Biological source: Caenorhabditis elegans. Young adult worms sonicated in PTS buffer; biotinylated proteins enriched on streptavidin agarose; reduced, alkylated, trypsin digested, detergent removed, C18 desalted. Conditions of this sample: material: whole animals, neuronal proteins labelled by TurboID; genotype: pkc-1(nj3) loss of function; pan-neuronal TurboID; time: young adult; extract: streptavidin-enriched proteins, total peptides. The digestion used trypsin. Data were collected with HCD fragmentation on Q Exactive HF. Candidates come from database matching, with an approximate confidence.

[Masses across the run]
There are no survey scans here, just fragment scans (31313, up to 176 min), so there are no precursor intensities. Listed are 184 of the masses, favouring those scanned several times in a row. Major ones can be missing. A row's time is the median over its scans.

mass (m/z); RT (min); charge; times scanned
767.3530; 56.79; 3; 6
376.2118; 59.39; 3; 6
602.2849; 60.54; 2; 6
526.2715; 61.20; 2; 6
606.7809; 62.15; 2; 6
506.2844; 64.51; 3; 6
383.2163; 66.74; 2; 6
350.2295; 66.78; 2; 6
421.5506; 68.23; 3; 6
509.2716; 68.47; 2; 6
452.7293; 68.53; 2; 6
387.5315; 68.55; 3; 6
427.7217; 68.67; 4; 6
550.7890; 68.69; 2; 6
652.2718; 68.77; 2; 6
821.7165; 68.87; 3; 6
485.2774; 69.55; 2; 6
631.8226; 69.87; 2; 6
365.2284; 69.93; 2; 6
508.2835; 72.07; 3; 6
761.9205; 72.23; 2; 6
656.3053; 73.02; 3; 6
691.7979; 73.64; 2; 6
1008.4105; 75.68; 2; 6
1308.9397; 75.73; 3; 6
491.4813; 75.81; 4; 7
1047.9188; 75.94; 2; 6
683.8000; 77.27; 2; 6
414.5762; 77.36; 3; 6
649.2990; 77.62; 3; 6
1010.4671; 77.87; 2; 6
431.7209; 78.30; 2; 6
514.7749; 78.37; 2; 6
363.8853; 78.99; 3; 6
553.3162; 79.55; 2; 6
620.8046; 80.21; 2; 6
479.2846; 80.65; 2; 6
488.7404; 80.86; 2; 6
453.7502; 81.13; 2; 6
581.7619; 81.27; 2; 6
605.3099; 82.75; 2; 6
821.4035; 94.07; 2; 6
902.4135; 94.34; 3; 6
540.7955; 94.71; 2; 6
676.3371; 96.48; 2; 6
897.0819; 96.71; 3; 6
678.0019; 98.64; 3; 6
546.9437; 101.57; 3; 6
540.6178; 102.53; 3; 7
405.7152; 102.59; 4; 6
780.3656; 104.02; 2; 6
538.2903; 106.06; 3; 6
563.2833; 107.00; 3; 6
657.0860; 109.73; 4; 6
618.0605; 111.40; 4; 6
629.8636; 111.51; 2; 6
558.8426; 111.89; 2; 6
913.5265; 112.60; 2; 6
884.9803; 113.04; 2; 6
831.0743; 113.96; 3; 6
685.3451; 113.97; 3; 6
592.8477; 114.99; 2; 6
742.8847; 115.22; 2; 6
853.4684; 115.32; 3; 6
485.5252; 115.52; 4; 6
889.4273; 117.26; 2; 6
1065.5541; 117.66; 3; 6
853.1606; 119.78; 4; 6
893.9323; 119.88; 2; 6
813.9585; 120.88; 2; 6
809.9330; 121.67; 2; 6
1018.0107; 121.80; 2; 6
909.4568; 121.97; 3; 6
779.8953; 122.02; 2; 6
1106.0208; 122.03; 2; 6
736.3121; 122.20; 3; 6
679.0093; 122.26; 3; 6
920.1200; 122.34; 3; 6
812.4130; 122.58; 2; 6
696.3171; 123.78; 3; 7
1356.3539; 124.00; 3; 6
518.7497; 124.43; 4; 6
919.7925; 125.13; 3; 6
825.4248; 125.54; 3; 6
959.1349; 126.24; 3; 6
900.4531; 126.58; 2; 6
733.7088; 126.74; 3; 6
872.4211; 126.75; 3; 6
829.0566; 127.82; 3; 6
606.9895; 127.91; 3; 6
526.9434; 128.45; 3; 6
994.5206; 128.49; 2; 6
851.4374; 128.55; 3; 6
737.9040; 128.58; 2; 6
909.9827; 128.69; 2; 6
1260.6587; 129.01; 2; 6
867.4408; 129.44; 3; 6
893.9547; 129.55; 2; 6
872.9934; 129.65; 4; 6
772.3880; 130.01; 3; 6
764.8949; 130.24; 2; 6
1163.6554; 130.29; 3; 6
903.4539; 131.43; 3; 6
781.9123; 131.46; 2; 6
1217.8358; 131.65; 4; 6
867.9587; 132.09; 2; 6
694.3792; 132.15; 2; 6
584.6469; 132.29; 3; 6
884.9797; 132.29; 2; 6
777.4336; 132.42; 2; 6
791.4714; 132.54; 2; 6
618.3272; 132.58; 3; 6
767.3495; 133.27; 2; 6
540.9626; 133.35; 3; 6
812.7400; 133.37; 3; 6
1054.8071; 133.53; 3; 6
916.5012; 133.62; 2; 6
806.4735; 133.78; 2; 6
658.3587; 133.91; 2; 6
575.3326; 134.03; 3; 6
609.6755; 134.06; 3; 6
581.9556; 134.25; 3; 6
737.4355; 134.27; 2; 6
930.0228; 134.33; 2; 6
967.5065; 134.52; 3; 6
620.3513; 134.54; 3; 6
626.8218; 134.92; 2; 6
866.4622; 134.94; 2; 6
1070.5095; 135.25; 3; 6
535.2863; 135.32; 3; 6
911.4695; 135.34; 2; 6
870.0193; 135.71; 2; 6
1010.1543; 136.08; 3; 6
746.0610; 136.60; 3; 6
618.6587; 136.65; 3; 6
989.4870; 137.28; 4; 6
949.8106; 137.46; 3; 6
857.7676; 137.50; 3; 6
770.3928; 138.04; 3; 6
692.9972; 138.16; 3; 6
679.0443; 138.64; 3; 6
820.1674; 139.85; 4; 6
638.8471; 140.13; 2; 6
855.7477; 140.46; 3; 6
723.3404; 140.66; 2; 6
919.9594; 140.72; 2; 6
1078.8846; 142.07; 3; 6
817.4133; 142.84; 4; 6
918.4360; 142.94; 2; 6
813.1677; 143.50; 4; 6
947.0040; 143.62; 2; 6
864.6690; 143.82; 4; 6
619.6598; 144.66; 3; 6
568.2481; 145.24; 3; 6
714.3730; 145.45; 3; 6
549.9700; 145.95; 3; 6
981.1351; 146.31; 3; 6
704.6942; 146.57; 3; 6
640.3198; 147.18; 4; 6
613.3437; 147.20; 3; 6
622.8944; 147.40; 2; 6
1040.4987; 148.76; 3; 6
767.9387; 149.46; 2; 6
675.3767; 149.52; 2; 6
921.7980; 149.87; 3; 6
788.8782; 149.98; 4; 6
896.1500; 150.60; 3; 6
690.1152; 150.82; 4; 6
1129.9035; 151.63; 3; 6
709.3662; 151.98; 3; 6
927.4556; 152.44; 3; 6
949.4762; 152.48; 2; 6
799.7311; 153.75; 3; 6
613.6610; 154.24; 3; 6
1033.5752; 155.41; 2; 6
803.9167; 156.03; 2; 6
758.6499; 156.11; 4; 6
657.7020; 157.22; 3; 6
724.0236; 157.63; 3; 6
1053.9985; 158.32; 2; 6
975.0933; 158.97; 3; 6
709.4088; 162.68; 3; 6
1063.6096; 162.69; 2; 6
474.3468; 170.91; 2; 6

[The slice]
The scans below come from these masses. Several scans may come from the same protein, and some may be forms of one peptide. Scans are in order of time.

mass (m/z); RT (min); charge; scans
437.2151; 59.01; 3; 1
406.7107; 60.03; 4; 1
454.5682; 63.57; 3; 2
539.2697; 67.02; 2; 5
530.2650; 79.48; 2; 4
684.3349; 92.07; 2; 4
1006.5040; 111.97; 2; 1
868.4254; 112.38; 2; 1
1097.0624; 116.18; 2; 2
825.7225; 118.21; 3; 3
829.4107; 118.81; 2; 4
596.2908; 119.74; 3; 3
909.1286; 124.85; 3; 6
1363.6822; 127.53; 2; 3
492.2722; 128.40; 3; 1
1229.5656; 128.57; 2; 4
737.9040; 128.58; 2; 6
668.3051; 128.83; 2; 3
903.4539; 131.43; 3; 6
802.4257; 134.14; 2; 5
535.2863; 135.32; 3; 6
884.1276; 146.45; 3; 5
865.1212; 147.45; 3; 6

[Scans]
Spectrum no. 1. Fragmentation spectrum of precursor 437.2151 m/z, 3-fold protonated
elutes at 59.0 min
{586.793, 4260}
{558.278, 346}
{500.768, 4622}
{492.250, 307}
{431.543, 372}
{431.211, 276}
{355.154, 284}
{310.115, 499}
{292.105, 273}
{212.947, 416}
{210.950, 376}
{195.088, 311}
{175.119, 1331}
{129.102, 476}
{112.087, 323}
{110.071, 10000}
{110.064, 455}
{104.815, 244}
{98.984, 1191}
Candidate: HGDNREQALNR
ID confidence: 98%
Peak labels:
- 110.071: imm(H)
- 500.768: y8++
- 586.793: y10++
- 175.119: y1
- 310.115: b3
- 431.543: precursor-NH3+++
- 558.278: y9++
- 112.087: imm(R-NH3)
- 195.088: b2
- 492.250: y8-NH3++
- 355.154: b6++
- 431.211: precursor-H2O+++
- 292.105: b3-H2O

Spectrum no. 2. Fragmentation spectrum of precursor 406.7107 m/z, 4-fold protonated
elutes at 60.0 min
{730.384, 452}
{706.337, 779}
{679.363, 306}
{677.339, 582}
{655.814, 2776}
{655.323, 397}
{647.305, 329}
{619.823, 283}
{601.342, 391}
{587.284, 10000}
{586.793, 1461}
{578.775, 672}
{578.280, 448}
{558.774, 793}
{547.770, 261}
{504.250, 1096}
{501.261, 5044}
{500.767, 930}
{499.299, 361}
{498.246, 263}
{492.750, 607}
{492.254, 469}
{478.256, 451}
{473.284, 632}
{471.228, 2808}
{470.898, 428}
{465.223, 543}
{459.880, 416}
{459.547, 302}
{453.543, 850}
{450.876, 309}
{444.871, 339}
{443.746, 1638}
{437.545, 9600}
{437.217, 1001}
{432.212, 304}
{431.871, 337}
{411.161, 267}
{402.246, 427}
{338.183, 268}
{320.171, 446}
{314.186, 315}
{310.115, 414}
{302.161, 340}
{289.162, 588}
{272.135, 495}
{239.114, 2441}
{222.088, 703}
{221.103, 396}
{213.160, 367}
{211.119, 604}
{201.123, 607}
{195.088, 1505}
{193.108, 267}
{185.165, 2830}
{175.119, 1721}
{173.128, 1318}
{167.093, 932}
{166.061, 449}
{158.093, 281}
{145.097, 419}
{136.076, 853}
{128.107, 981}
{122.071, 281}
Candidate: LVTHGDN[Deamidated]REQALNR
ID confidence: 99%
Peak labels:
- 587.284: y10++
- 437.545: y11+++
- 501.261: y8++
- 185.165: a2
- 471.228: y12+++
- 655.814: y11++
- 239.114: internal TH
- 175.119: y1
- 443.746: y7++
- 195.088: internal HG
- 173.128: internal VT-CO
- 504.250: y13+++
- 167.093: internal HG-CO
- 558.774: y9++
- 706.337: y12++
- 578.775: y10-NH3++
- 473.284: y4
- 492.750: y8-NH3++
- 201.123: internal VT
- 211.119: internal TH-CO
- 289.162: y2
- 272.135: y2-NH3
- 492.254: y8-H2O++
- 730.384: y6
- 578.280: y10-H2O++
- 320.171: internal VTH-H2O
- 402.246: y3
- 310.115: internal HGD
- 221.103: internal TH-H2O
- 601.342: y5
- 213.160: b2
- 647.305: y11-NH3++
- 158.093: y1-NH3
- 338.183: internal VTH
- 411.161: internal THGD

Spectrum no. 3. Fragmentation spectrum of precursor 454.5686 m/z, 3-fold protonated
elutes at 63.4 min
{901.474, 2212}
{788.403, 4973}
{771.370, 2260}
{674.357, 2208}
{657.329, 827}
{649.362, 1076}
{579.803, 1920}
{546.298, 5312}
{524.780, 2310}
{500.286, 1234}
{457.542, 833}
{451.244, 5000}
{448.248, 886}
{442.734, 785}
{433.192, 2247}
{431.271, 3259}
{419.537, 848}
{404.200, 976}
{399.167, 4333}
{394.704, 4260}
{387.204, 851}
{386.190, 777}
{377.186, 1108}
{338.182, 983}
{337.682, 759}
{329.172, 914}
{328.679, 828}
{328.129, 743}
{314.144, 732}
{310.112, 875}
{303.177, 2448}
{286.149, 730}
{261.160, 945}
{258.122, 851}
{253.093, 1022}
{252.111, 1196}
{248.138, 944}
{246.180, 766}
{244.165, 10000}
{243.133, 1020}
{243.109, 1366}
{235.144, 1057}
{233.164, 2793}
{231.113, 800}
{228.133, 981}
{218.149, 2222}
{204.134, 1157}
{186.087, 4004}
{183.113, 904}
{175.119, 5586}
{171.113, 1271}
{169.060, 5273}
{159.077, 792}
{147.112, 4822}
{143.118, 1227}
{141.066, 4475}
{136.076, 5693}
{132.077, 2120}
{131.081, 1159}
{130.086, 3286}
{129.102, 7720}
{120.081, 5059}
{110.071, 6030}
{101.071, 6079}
Candidate: ANQFLNQN[Deamidated]KQR
ID confidence: 99%
Peak labels:
- 101.071: imm(Q)
- 175.119: y1
- 546.298: y4
- 169.060: b2-NH3
- 120.081: imm(F)
- 451.244: y7++
- 788.403: y6
- 394.704: y6++
- 186.087: b2
- 431.271: y3
- 303.177: y2
- 524.780: y8++
- 771.370: y6-NH3
- 674.357: y5
- 329.172: y5-NH3++
- 657.329: y5-NH3
- 442.734: y7-NH3++
- 386.190: y6-NH3++
- 337.682: y5++
- 314.144: b3
- 286.149: a3

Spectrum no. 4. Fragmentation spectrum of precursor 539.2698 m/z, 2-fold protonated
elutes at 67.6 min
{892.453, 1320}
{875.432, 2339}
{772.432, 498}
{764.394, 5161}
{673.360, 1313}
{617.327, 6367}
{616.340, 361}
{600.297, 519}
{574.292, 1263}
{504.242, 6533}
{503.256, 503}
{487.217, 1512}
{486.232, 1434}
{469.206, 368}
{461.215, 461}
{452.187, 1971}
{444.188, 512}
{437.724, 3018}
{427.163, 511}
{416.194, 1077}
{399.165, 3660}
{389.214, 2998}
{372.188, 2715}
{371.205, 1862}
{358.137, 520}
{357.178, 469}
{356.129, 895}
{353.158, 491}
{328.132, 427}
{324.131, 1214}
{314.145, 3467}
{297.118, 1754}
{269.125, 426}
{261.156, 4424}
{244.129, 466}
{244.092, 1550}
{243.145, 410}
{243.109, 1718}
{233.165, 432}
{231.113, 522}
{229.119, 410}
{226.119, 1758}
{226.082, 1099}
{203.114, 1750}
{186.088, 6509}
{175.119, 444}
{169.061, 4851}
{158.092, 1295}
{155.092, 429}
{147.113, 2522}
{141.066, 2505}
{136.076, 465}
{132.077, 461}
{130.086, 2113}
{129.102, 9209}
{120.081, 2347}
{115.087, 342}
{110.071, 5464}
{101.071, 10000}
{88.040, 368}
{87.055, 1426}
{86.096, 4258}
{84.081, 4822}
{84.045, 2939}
Against scan 3, the neutral mass is about 284.16 Da lighter. Shared peaks include that scan's b2 and b3. Moved by the same mass: scan 3's y3 to 147.113 (y1 here), y6 to 504.242 (y4 here).
Candidate: ANQFLN[Deamidated]QNK
ID confidence: 98%
Peak labels:
- 101.071: imm(Q)
- 129.102: y1-H2O
- 504.242: y4
- 186.088: b2
- 617.327: y5
- 764.394: y6
- 169.061: b2-NH3
- 84.081: imm(K-NH3)
- 261.156: y2
- 86.096: imm(L/I)
- 314.145: b3
- 389.214: y3
- 84.045: imm(Q-NH3)
- 372.188: y3-NH3
- 147.113: y1
- 120.081: imm(F)
- 875.432: y7-NH3
- 130.086: y1-NH3
- 371.205: y3-H2O
- 297.118: b3-NH3
- 243.109: internal NQ
- 244.092: internal N[Deamidated]Q
- 487.217: y4-NH3
- 486.232: y4-H2O
- 87.055: imm(N)
- 892.453: y7
- 158.092: a2
- 358.137: internal N[Deamidated]QN
- 600.297: y5-NH3
- 444.188: b4-NH3
- 357.178: internal LN[Deamidated]Q
- 244.129: y2-NH3
- 461.215: b4
- 243.145: y2-H2O
- 229.119: internal LN[Deamidated]

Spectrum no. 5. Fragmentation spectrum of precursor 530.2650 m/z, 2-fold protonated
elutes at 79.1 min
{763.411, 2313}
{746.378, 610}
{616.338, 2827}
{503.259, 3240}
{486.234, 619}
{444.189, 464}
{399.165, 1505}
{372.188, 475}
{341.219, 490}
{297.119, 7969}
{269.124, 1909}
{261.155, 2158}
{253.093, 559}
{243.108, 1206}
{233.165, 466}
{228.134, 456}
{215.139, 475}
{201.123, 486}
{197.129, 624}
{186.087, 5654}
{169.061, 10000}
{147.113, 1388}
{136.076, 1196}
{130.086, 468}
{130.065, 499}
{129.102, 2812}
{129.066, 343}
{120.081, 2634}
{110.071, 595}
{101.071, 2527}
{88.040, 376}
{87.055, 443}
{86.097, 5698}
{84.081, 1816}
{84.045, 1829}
Relative to scan 4, the neutral mass is about 18.01 Da lighter. Shared peaks include scan 4's b2, y1 and y2.
Candidate: ANQ[Ammonia-loss]FLNQNK
ID confidence: 55%
Next best: AN[Ammonia-loss]QFLNQNK (confidence 20%)
Peak labels, assuming the first:
- 169.061: b2-NH3
- 297.119: b3
- 86.097: imm(L/I)
- 186.087: b2
- 503.259: y4
- 616.338: y5
- 129.102: y1-H2O
- 120.081: imm(F)
- 101.071: imm(Q)
- 763.411: y6
- 261.155: y2
- 269.124: a3
- 84.045: imm(Q-NH3)
- 84.081: imm(K-NH3)
- 147.113: y1
- 243.108: internal NQ
- 486.234: y4-NH3
- 746.378: y6-NH3
- 372.188: y3-NH3
- 130.086: y1-NH3
- 444.189: b4
- 228.134: internal LN
- 87.055: imm(N)

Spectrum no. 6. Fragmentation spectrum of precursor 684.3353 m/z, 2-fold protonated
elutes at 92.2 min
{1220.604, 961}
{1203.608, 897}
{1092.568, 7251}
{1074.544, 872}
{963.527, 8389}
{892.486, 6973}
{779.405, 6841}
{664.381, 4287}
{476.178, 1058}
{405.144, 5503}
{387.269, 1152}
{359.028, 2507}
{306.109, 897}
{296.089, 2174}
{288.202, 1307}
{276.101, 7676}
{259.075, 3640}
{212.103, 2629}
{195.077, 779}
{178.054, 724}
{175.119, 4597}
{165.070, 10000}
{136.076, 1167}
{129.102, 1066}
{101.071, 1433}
Candidate: M[Oxidation]QEALDNYVIR
ID confidence: 99%
Peak labels:
- 963.527: y8
- 276.101: b2
- 1092.568: y9
- 892.486: y7
- 779.405: y6
- 405.144: b3
- 175.119: y1
- 664.381: y5
- 259.075: b2-NH3
- 212.103: b2-CH4SO
- 101.071: imm(Q)
- 288.202: y2
- 136.076: imm(Y)
- 387.269: y3
- 476.178: b4
- 1203.608: y10-NH3

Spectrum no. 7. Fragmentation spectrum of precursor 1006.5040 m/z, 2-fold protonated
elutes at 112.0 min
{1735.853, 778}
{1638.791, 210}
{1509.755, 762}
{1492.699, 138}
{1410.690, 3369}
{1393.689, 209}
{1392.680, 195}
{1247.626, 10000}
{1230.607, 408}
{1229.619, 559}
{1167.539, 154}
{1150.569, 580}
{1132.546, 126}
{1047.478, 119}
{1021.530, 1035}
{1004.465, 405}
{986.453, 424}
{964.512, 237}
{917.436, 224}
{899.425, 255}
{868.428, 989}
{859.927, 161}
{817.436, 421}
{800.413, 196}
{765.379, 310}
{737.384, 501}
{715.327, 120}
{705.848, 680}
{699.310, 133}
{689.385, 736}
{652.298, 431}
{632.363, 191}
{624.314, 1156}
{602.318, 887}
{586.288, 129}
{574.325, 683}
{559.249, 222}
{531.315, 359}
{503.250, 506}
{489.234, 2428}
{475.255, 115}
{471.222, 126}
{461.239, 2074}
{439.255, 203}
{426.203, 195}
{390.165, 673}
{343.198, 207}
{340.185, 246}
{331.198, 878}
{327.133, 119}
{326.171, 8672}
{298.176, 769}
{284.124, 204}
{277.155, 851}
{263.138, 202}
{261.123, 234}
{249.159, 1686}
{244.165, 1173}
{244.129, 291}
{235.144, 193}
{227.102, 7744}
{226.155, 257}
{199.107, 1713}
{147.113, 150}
Candidate: YLPEVYPEGFQGTSLSPK
ID confidence: 99%
Peak labels:
- 1247.626: y12
- 326.171: internal PEV
- 227.102: internal PE
- 1410.690: y13
- 489.234: internal PEVY
- 199.107: internal PE-CO
- 249.159: a2
- 244.165: y2
- 624.314: y12++
- 1021.530: y10
- 868.428: y16++
- 602.318: b5
- 331.198: y3
- 277.155: b2
- 1735.853: y16
- 298.176: internal LSP
- 1509.755: y14
- 689.385: y7
- 574.325: a5
- 705.848: y13++
- 390.165: internal YPE
- 1150.569: y11
- 1229.619: y12-H2O
- 503.250: b4
- 737.384: a6
- 817.436: y8
- 1230.607: y12-NH3
- 531.315: y5
- 765.379: b6
- 226.155: y2-H2O
- 340.185: internal LPE
- 964.512: y9
- 261.123: internal YP
- 559.249: internal PEGFQ
- 1638.791: y15
- 1393.689: y13-H2O iso1
- 284.124: internal PEG
- 439.255: internal LPEV
- 263.138: internal VY
- 800.413: y8-NH3
- 1392.680: y13-H2O
- 235.144: internal VY-CO
- 632.363: y6
- 147.113: y1
- 586.288: internal PEVYP
- 715.327: internal PEVYPE
- 475.255: a4

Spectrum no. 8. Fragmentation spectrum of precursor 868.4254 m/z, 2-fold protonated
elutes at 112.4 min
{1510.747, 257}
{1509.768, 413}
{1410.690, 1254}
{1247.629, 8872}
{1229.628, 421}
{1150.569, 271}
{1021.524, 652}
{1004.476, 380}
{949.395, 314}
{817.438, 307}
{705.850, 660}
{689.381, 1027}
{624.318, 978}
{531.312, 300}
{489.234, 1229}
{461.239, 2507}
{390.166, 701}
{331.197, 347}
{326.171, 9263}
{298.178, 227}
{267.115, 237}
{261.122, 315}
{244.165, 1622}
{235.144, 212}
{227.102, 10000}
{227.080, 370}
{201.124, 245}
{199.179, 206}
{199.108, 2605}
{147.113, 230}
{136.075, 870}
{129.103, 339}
Relative to scan 7, the neutral mass is about 276.16 Da lighter. The peaks in common include scan 7's y8, y10, y11, y12, y12++, y13, y13++ and y14. Shifted by that mass: that scan's b6 to 489.234 (b4 here).
Candidate: PEVYPEGFQGTSLSPK
ID confidence: 90%
Peak labels:
- 227.102: b2
- 326.171: b3
- 1247.629: y12
- 199.108: a2
- 461.239: a4
- 244.165: y2
- 1410.690: y13
- 489.234: b4
- 689.381: y7
- 624.318: y12++
- 136.075: imm(Y)
- 390.166: internal YPE
- 705.850: y13++
- 1021.524: y10
- 1229.628: y12-H2O
- 1509.768: y14
- 331.197: y3
- 129.103: y1-H2O
- 261.122: internal YP
- 817.438: y8
- 531.312: y5
- 1150.569: y11
- 201.124: internal SL
- 147.113: y1
- 298.178: a3

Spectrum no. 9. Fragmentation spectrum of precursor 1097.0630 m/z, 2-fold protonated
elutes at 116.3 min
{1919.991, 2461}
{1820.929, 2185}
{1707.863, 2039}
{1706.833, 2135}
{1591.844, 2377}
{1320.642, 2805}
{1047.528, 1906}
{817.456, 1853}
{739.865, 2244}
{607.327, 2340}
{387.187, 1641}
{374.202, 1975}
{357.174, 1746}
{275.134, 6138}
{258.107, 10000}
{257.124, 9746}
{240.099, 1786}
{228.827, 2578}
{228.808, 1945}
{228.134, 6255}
Candidate: LQVEHPITEC[Carbamidomethyl]ITGIDIVQQ
ID confidence: 99%
Peak labels:
- 258.107: y2-NH3
- 257.124: y2-H2O
- 228.134: internal QV
- 275.134: y2
- 1320.642: b11
- 1591.844: b14
- 607.327: b5
- 739.865: b13++
- 1706.833: b15
- 374.202: y3
- 1047.528: b9
- 817.456: b7
- 357.174: y3-NH3
- 387.187: internal TGID

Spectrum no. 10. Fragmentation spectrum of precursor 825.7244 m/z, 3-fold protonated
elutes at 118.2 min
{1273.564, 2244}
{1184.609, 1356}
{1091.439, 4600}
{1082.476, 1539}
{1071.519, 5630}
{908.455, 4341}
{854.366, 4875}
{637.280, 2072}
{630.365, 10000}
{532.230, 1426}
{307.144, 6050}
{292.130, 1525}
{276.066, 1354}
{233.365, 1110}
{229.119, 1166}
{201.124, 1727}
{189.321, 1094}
Candidate: C[Carbamidomethyl]DSGIREGSEISIYYDPLIC[Carbamidomethyl]K
ID confidence: 90%
Peak labels:
- 630.365: y5
- 307.144: y2
- 1071.519: y8
- 1091.439: b10
- 908.455: y7
- 637.280: b12-H2O++
- 201.124: internal IS
- 1184.609: y9
- 276.066: b2

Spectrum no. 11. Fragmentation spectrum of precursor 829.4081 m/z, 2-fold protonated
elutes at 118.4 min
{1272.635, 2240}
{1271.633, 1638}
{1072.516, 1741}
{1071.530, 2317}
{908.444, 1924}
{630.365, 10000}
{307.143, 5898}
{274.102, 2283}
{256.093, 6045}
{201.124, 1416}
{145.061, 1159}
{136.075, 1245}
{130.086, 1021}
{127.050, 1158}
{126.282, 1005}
Compared with scan 10, this peptide measures about 817.35 Da lighter. Shared peaks include that scan's y2, y5, y7 and y8.
Candidate: GSEISIYYDPLIC[Carbamidomethyl]K
ID confidence: 99%
Peak labels:
- 630.365: y5
- 256.093: b3-H2O
- 307.143: y2
- 1071.530: y8
- 274.102: b3
- 1272.635: y10 iso1
- 908.444: y7
- 1271.633: y10
- 201.124: internal IS
- 136.075: imm(Y)
- 145.061: b2
- 127.050: b2-H2O
- 130.086: y1-NH3

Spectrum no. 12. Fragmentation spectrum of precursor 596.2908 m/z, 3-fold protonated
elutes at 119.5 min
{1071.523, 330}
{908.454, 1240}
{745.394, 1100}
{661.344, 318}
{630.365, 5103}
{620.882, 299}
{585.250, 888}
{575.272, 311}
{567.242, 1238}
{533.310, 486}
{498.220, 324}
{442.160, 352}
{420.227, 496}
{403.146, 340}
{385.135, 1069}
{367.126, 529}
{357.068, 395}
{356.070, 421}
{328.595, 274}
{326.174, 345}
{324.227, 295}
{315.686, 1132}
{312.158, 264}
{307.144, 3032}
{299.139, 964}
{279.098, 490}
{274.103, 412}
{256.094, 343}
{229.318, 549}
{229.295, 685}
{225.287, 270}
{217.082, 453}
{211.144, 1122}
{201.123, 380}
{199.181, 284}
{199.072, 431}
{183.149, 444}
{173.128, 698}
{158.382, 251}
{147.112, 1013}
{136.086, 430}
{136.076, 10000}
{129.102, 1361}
Against scan 11, the neutral mass is about 129.05 Da heavier. The peaks in common include scan 11's y2, y5, y7 and y8. Moved by the same mass: scan 11's b2 to 274.103 (b3 here), b3 to 403.146 (b4 here).
Candidate: EGSEISIYYDPLIC[Carbamidomethyl]K
ID confidence: 98%
Peak labels:
- 136.076: imm(Y)
- 630.365: y5
- 307.144: y2
- 129.102: y1-H2O
- 908.454: y7
- 315.686: y5++
- 211.144: internal PL
- 745.394: y6
- 385.135: b4-H2O
- 147.112: y1
- 585.250: b6-H2O
- 173.128: internal IS-CO
- 420.227: y3
- 279.098: internal YD
- 533.310: y4
- 217.082: internal SE
- 183.149: internal PL-CO
- 199.072: internal SE-H2O
- 274.103: b3
- 201.123: internal IS
- 442.160: internal YYD
- 256.094: b3-H2O
- 403.146: b4
- 1071.523: y8
- 498.220: b5-H2O
- 324.227: internal PLI

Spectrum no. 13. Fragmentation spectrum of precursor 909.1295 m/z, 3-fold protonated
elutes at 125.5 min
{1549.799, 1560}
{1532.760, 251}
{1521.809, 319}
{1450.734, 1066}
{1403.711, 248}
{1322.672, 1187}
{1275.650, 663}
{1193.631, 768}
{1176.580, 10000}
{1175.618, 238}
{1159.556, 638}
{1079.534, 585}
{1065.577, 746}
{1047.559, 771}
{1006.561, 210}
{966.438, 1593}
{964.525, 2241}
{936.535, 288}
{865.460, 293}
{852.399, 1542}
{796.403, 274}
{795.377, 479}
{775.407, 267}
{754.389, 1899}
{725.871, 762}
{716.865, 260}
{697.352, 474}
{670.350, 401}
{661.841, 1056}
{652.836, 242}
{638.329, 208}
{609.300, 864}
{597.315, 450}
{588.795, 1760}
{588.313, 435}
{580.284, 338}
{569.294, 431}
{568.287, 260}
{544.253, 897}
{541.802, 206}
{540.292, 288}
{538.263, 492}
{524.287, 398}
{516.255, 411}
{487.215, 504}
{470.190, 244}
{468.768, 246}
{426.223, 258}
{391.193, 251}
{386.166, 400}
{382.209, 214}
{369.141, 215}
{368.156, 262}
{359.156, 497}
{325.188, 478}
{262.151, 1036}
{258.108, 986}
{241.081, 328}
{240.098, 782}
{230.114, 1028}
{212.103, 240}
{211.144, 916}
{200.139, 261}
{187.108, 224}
Candidate: VSYGHPLPITQEQVPLNGWAFESR
ID confidence: 99%
Peak labels:
- 1176.580: y10
- 964.525: b9
- 754.389: b7
- 588.795: y10++
- 966.438: y8
- 1549.799: b14
- 852.399: y7
- 1322.672: b12
- 1450.734: b13
- 661.841: b12++
- 262.151: y2
- 230.114: internal TQ
- 258.108: internal QE
- 211.144: internal PL
- 544.253: b5
- 609.300: y5
- 240.098: internal QE-H2O
- 1047.559: b10-H2O
- 1193.631: b11
- 725.871: b13++
- 1065.577: b10
- 1275.650: y11
- 1159.556: y10-NH3
- 1079.534: y9
- 487.215: internal TQEQ
- 359.156: internal TQE
- 538.263: y4
- 795.377: y6
- 325.188: internal QVP
- 697.352: internal PITQEQ
- 597.315: b11++
- 588.313: b11-H2O++
- 569.294: internal PITQE
- 516.255: a5
- 386.166: internal QEQ
- 524.287: b10-H2O++
- 580.284: y10-NH3++
- 1521.809: a14
- 936.535: a9
- 775.407: b14++
- 368.156: internal QEQ-H2O
- 568.287: internal PLNGW
- 716.865: b13-H2O++
- 426.223: b8++
- 391.193: y3
- 1532.760: y13
- 1403.711: y12
- 652.836: b12-H2O++
- 212.103: internal TQ-H2O
- 1175.618: b11-H2O
- 187.108: b2
- 382.209: internal PLNG
- 638.329: y11++

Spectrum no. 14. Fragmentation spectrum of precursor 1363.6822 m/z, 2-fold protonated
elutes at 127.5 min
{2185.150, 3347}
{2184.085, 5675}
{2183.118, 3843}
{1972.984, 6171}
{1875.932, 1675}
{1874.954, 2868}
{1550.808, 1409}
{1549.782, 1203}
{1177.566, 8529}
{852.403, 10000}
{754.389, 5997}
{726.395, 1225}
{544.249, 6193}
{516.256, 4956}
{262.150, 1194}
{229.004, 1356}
Against scan 13, this peptide measures about 0.98 Da heavier. The peaks in common include scan 13's b5, b7, b14, y2 and y7. Shifted by that mass: scan 13's y10 to 1177.566.
Candidate: VSYGHPLPITQEQVPLN[Deamidated]GWAFESR
ID confidence: 90%
Peak labels:
- 852.403: y7
- 1177.566: y10
- 544.249: b5
- 1972.984: y17
- 754.389: b7
- 516.256: a5
- 2183.118: y19
- 1874.954: b17
- 1875.932: y16
- 726.395: a7
- 1549.782: b14
- 262.150: y2

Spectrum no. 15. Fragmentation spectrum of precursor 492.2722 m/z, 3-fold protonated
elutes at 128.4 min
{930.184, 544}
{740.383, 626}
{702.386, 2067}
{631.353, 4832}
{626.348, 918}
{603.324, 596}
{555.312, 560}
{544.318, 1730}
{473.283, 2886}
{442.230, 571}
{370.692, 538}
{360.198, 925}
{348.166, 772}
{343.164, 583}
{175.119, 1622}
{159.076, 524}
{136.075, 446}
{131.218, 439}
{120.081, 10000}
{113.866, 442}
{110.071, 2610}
Candidate: QDVVIAFASALNAR
ID confidence: 99%
Peak labels:
- 120.081: imm(F)
- 631.353: y6
- 473.283: y4
- 702.386: y7
- 544.318: y5
- 175.119: y1
- 360.198: y3
- 626.348: b6
- 343.164: b3
- 442.230: b4
- 555.312: b5
- 159.076: internal AS

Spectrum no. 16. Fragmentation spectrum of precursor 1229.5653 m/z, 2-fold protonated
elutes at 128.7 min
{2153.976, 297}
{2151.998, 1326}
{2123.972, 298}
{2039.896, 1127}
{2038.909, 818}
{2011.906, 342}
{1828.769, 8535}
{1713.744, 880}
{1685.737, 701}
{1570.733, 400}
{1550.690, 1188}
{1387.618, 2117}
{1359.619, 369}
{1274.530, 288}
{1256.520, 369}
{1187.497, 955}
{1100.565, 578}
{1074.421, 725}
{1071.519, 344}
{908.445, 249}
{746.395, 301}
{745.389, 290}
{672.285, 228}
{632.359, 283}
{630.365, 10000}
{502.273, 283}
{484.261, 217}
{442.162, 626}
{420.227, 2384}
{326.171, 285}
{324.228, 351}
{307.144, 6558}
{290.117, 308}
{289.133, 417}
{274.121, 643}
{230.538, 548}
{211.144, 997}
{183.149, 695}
Compared with scan 10, the neutral mass is about 17.04 Da lighter. Shared peaks include scan 10's y2, y5, y7 and y8. Shifted by that mass: that scan's b10 to 1074.421.
Candidate: C[Pyro-carbamidomethyl]DSGIREGSEISIYYDPLIC[Carbamidomethyl]K
ID confidence: 70%
Peak labels:
- 630.365: y5
- 1828.769: b16
- 307.144: y2
- 420.227: y3
- 1387.618: b13
- 2151.998: b19
- 1550.690: b14
- 2039.896: b18 iso1
- 211.144: internal PL
- 1187.497: b11
- 1713.744: b15
- 2038.909: b18
- 1074.421: b10
- 183.149: internal PL-CO
- 274.121: internal IC[Carbamidomethyl]
- 442.162: internal YYD
- 1100.565: y19++
- 289.133: y2-H2O
- 1256.520: b12-H2O
- 1359.619: a13
- 324.228: internal PLI
- 1071.519: y8
- 290.117: y2-NH3
- 745.389: y6
- 1274.530: b12
- 326.171: internal DPL
- 908.445: y7
- 672.285: b6
- 484.261: internal PLIC[Carbamidomethyl]

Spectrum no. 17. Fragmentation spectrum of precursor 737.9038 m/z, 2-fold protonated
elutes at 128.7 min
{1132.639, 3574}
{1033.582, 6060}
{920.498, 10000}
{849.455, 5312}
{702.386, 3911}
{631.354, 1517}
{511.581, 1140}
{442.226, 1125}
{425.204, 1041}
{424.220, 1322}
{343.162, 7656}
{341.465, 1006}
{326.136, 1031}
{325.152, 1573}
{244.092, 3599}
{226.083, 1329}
Same neutral mass as scan 15, at another charge and at about the same time. Shared peaks include scan 15's b3, b4, y6 and y7.
Candidate: QDVVIAFASALNAR
ID confidence: 99%
Peak labels:
- 920.498: y9
- 343.162: b3
- 1033.582: y10
- 849.455: y8
- 702.386: y7
- 244.092: b2
- 1132.639: y11
- 325.152: b3-H2O
- 631.354: y6
- 226.083: b2-H2O
- 424.220: b4-H2O
- 442.226: b4
- 425.204: b4-NH3
- 326.136: b3-NH3

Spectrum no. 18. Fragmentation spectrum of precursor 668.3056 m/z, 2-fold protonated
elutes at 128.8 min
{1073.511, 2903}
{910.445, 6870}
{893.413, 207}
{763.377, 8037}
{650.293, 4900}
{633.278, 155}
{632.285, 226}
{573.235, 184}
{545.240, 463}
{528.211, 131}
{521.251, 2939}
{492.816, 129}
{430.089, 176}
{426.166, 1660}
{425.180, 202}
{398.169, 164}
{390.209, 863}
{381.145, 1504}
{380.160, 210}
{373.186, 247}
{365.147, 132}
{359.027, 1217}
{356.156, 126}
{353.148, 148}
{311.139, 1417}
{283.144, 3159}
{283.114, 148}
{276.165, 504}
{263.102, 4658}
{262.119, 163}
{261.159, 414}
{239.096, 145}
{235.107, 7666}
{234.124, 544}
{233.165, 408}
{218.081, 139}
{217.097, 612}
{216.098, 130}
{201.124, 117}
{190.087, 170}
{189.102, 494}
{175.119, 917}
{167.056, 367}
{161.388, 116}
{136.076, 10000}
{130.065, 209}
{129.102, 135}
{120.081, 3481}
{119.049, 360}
Candidate: N[Deamidated]FYFLEMNTR
ID confidence: 98%
Peak labels:
- 136.076: imm(Y)
- 763.377: y6
- 235.107: a2
- 910.445: y7
- 650.293: y5
- 263.102: b2
- 120.081: imm(F)
- 283.144: internal FY-CO
- 521.251: y4
- 1073.511: y8
- 426.166: b3
- 311.139: internal FY
- 175.119: y1
- 390.209: y3
- 276.165: y2
- 545.240: a4
- 261.159: internal FL
- 233.165: internal FL-CO
- 373.186: y3-NH3
- 632.285: y5-H2O
- 893.413: y7-NH3
- 573.235: b4
- 398.169: a3
- 216.098: internal NT

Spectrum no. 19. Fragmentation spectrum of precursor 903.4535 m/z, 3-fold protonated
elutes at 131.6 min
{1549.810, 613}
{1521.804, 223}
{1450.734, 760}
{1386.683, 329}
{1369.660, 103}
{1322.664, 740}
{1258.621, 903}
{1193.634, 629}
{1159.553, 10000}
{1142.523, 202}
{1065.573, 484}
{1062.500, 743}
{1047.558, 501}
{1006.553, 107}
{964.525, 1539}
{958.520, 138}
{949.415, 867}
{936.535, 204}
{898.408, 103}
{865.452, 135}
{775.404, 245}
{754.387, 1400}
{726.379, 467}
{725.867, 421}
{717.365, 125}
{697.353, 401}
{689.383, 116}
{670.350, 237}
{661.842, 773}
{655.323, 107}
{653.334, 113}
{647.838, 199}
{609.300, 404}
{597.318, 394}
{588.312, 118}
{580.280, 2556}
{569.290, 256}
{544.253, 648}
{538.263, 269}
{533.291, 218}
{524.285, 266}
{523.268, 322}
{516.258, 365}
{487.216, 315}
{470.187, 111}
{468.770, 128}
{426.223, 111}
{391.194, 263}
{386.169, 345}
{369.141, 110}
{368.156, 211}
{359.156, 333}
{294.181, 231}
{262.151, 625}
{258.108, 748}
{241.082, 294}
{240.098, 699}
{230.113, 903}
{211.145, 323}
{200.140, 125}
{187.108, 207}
Compared with scan 13, this peptide measures about 17.03 Da lighter. Recurring here: that scan's b13, b13++, b14, b14++, y2, y3, y4 and y5. Shifted by that mass, divided by the ion's charge: scan 13's y8 to 949.415, y9 to 1062.500, y10 to 1159.553, y10++ to 580.280, y11 to 1258.621.
Candidate: VSYGHPLPITQEQVPLN[Ammonia-loss]GWAFESR
ID confidence: 70%
Peak labels:
- 1159.553: y10
- 580.280: y10++
- 964.525: b9
- 754.387: b7
- 230.113: internal TQ
- 1258.621: y11
- 949.415: y8
- 661.842: b12++
- 1450.734: b13
- 258.108: internal QE
- 1062.500: y9
- 1322.664: b12
- 240.098: internal QE-H2O
- 544.253: b5
- 1193.634: b11
- 262.151: y2
- 1549.810: b14
- 1047.558: b10-H2O
- 1065.573: b10
- 725.867: b13++
- 609.300: y5
- 697.353: internal PITQEQ
- 597.318: b11++
- 516.258: a5
- 386.169: internal QEQ
- 359.156: internal TQE
- 1386.683: y12
- 211.145: internal PL
- 487.216: internal TQEQ
- 538.263: y4
- 524.285: b10-H2O++
- 391.194: y3
- 569.290: internal PITQE
- 775.404: b14++
- 1521.804: a14
- 533.291: b10++
- 368.156: internal QEQ-H2O
- 187.108: b2
- 936.535: a9
- 1142.523: y10-NH3
- 588.312: b11-H2O++
- 653.334: b12-NH3++
- 426.223: b8++
- 1369.660: y12-NH3

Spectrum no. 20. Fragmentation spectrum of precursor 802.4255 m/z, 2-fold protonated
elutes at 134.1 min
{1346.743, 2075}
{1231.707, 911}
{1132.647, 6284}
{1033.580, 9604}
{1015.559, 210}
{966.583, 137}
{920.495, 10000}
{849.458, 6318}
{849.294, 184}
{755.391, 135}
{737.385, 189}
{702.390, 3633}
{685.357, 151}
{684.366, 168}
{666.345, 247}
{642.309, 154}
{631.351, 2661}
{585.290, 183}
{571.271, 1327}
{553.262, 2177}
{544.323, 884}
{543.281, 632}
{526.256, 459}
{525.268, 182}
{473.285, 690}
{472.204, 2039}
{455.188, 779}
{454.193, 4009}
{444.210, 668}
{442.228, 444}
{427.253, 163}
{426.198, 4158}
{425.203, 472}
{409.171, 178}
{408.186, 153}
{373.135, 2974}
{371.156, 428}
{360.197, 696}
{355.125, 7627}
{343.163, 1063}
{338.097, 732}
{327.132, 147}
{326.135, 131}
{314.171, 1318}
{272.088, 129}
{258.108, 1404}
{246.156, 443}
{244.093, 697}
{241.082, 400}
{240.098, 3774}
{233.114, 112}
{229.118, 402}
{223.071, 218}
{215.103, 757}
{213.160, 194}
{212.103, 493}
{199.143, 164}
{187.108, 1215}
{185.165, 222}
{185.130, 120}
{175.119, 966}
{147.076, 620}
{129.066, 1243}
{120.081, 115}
Against scan 15, this peptide measures about 129.04 Da heavier. Recurring here: scan 15's y1, y3, y4, y5, y6 and y7. Moved by the same mass: that scan's b3 to 472.204 (b4 here), b4 to 571.271 (b5 here), b6 to 755.391 (b7 here).
Candidate: EQDVVIAFASALNAR
ID confidence: 99%
Peak labels:
- 920.495: y9
- 1033.580: y10
- 355.125: b3-H2O
- 849.458: y8
- 1132.647: y11
- 454.193: b4-H2O
- 240.098: b2-H2O
- 702.390: y7
- 373.135: b3
- 631.351: y6
- 553.262: b5-H2O
- 1346.743: y13
- 472.204: b4
- 258.108: b2
- 571.271: b5
- 314.171: internal DVV
- 187.108: internal DV-CO
- 343.163: internal QDV
- 175.119: y1
- 1231.707: y12
- 544.323: y5
- 215.103: internal DV
- 244.093: internal QD
- 360.197: y3
- 473.285: y4
- 444.210: a4
- 543.281: a5
- 442.228: internal QDVV
- 246.156: y2
- 241.082: b2-NH3
- 666.345: b6-H2O
- 185.165: internal VI-CO
- 213.160: internal VI
- 737.385: b7-H2O
- 199.143: internal VV
- 427.253: internal DVVI
- 685.357: y7-NH3
- 755.391: b7
- 185.130: internal IA
- 120.081: imm(F)

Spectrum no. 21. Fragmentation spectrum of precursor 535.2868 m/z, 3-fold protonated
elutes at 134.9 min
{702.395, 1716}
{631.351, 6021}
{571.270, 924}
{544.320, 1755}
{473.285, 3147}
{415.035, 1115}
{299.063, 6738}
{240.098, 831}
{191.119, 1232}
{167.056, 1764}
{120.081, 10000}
The same neutral mass as scan 20, at another charge. The peaks in common include that scan's b5, y4, y5, y6 and y7.
Candidate: EQDVVIAFASALNAR
ID confidence: 90%
Peak labels:
- 120.081: imm(F)
- 631.351: y6
- 473.285: y4
- 544.320: y5
- 702.395: y7
- 571.270: b5
- 240.098: b2-H2O

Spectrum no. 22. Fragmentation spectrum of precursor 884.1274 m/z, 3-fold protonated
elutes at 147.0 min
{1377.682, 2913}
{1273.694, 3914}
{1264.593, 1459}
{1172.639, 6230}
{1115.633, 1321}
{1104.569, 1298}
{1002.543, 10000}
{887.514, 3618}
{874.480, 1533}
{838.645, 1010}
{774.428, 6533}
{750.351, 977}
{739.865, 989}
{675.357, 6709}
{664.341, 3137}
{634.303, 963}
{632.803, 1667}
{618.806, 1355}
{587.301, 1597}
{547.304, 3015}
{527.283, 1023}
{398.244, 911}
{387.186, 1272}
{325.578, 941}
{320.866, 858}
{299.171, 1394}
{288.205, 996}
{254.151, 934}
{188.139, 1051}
Candidate: [Carbamidomethyl]-LQVEHPITEC[Carbamidomethyl]ITGIDIVQQMLR
ID confidence: 70%
Peak labels:
- 1002.543: y8
- 675.357: y5
- 774.428: y6
- 1172.639: y10
- 1273.694: y11
- 887.514: y7
- 664.341: b5
- 547.304: y4
- 1377.682: b11
- 632.803: b10++
- 874.480: b7
- 1264.593: b10
- 299.171: b2
- 1115.633: y9
- 1104.569: b9
- 387.186: internal TGID
- 527.283: b4
- 288.205: y2
- 739.865: b12++
- 398.244: b3

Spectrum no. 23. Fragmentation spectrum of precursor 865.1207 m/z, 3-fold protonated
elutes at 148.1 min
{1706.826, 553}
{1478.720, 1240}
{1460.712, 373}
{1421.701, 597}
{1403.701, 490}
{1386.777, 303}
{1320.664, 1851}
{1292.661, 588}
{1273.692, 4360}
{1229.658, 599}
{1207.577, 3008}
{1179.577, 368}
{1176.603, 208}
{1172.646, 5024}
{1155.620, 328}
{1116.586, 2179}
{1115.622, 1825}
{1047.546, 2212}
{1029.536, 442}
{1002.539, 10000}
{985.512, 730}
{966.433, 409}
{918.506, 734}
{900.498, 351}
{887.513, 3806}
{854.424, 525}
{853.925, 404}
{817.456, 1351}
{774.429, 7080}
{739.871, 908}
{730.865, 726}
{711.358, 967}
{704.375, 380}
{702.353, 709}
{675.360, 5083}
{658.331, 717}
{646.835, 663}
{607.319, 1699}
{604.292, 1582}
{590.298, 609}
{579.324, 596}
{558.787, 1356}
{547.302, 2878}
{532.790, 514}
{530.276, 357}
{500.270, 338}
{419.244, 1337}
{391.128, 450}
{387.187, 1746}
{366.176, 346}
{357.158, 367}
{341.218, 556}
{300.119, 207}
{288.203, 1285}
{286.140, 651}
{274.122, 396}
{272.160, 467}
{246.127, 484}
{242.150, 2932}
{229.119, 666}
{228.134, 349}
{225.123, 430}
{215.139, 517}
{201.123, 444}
Relative to scan 9, this peptide measures about 400.23 Da heavier. Recurring here: scan 9's b5, b7, b9, b11 and b13++. Shifted by that mass: scan 9's y2 to 675.360 (y5 here), y3 to 774.429 (y6 here).
Candidate: LQVEHPITEC[Carbamidomethyl]ITGIDIVQQMLR
ID confidence: 99%
Peak labels:
- 1002.539: y8
- 774.429: y6
- 675.360: y5
- 1172.646: y10
- 1273.692: y11
- 887.513: y7
- 1207.577: b10
- 242.150: b2
- 547.302: y4
- 1047.546: b9
- 1320.664: b11
- 1115.622: y9
- 387.187: internal TGID
- 607.319: b5
- 604.292: b10++
- 817.456: b7
- 419.244: y3
- 288.203: y2
- 1478.720: b13
- 711.358: b12++
- 739.871: b13++
- 918.506: b8
- 985.512: y8-NH3
- 730.865: b13-H2O++
- 658.331: y5-NH3
- 702.353: b12-H2O++
- 229.119: internal VE
- 286.140: internal GID
- 590.298: b5-NH3
- 1421.701: b12
- 579.324: a5
- 1292.661: a11
- 341.218: b3
- 854.424: b15++ iso1
- 215.139: internal IT
- 1403.701: b12-H2O
- 246.127: internal C[Carbamidomethyl]I-CO
- 272.160: internal ITG
- 391.128: internal TEC[Carbamidomethyl]
- 201.123: internal VE-CO
- 1029.536: b9-H2O
- 225.123: b2-NH3
- 853.925: b15++
- 274.122: internal C[Carbamidomethyl]I
- 704.375: b6
- 1460.712: b13-H2O
- 1179.577: a10
- 530.276: y4-NH3
- 900.498: b8-H2O
- 228.134: internal QV
- 366.176: internal VEH
- 1155.620: y10-NH3
- 1386.777: y12
- 1176.603: y20++

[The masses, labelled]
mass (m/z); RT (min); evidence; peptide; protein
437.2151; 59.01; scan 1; HGDNREQALNR; pcca-1
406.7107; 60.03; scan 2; LVTHGDN[Deamidated]REQALNR; pcca-1
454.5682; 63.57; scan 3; ANQFLNQN[Deamidated]KQR; pcca-1
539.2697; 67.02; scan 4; ANQFLN[Deamidated]QNK; pcca-1
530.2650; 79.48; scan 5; ANQ[Ammonia-loss]FLNQNK (uncertain); pcca-1, if the peptide is right
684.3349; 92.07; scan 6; M[Oxidation]QEALDNYVIR; pcca-1
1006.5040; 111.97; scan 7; YLPEVYPEGFQGTSLSPK; pcca-1
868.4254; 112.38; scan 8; PEVYPEGFQGTSLSPK; pcca-1
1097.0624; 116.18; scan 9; LQVEHPITEC[Carbamidomethyl]ITGIDIVQQ; pcca-1
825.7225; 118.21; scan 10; C[Carbamidomethyl]DSGIREGSEISIYYDPLIC[Carbamidomethyl]K; pcca-1
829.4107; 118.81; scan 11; GSEISIYYDPLIC[Carbamidomethyl]K; pcca-1
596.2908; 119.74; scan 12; EGSEISIYYDPLIC[Carbamidomethyl]K; pcca-1
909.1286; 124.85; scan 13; VSYGHPLPITQEQVPLNGWAFESR; pcca-1
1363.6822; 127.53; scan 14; VSYGHPLPITQEQVPLN[Deamidated]GWAFESR; pcca-1
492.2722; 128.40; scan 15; QDVVIAFASALNAR; pcca-1
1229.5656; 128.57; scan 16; C[Pyro-carbamidomethyl]DSGIREGSEISIYYDPLIC[Carbamidomethyl]K (uncertain); pcca-1, if the peptide is right
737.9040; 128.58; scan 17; QDVVIAFASALNAR; pcca-1
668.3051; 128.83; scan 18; N[Deamidated]FYFLEMNTR; pcca-1
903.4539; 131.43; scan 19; VSYGHPLPITQEQVPLN[Ammonia-loss]GWAFESR (uncertain); pcca-1, if the peptide is right
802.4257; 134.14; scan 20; EQDVVIAFASALNAR; pcca-1
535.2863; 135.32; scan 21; EQDVVIAFASALNAR; pcca-1
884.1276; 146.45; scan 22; [Carbamidomethyl]-LQVEHPITEC[Carbamidomethyl]ITGIDIVQQMLR (uncertain); pcca-1, if the peptide is right
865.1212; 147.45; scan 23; LQVEHPITEC[Carbamidomethyl]ITGIDIVQQMLR; pcca-1

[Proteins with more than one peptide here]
- Scans 1, 2, 3, 4, 6, 7, 8, 9, 10, 11, 12, 13, 14, 15, 17, 18, 20, 21 and 23: 16 peptides of Propionyl-CoA carboxylase alpha chain, mitochondrial (pcca-1, Q19842). These scans cover residues 330-385, 417-462, 489-521 and 526-536 of its 724 residues. Scans 5, 16, 19 and 22 may belong here too.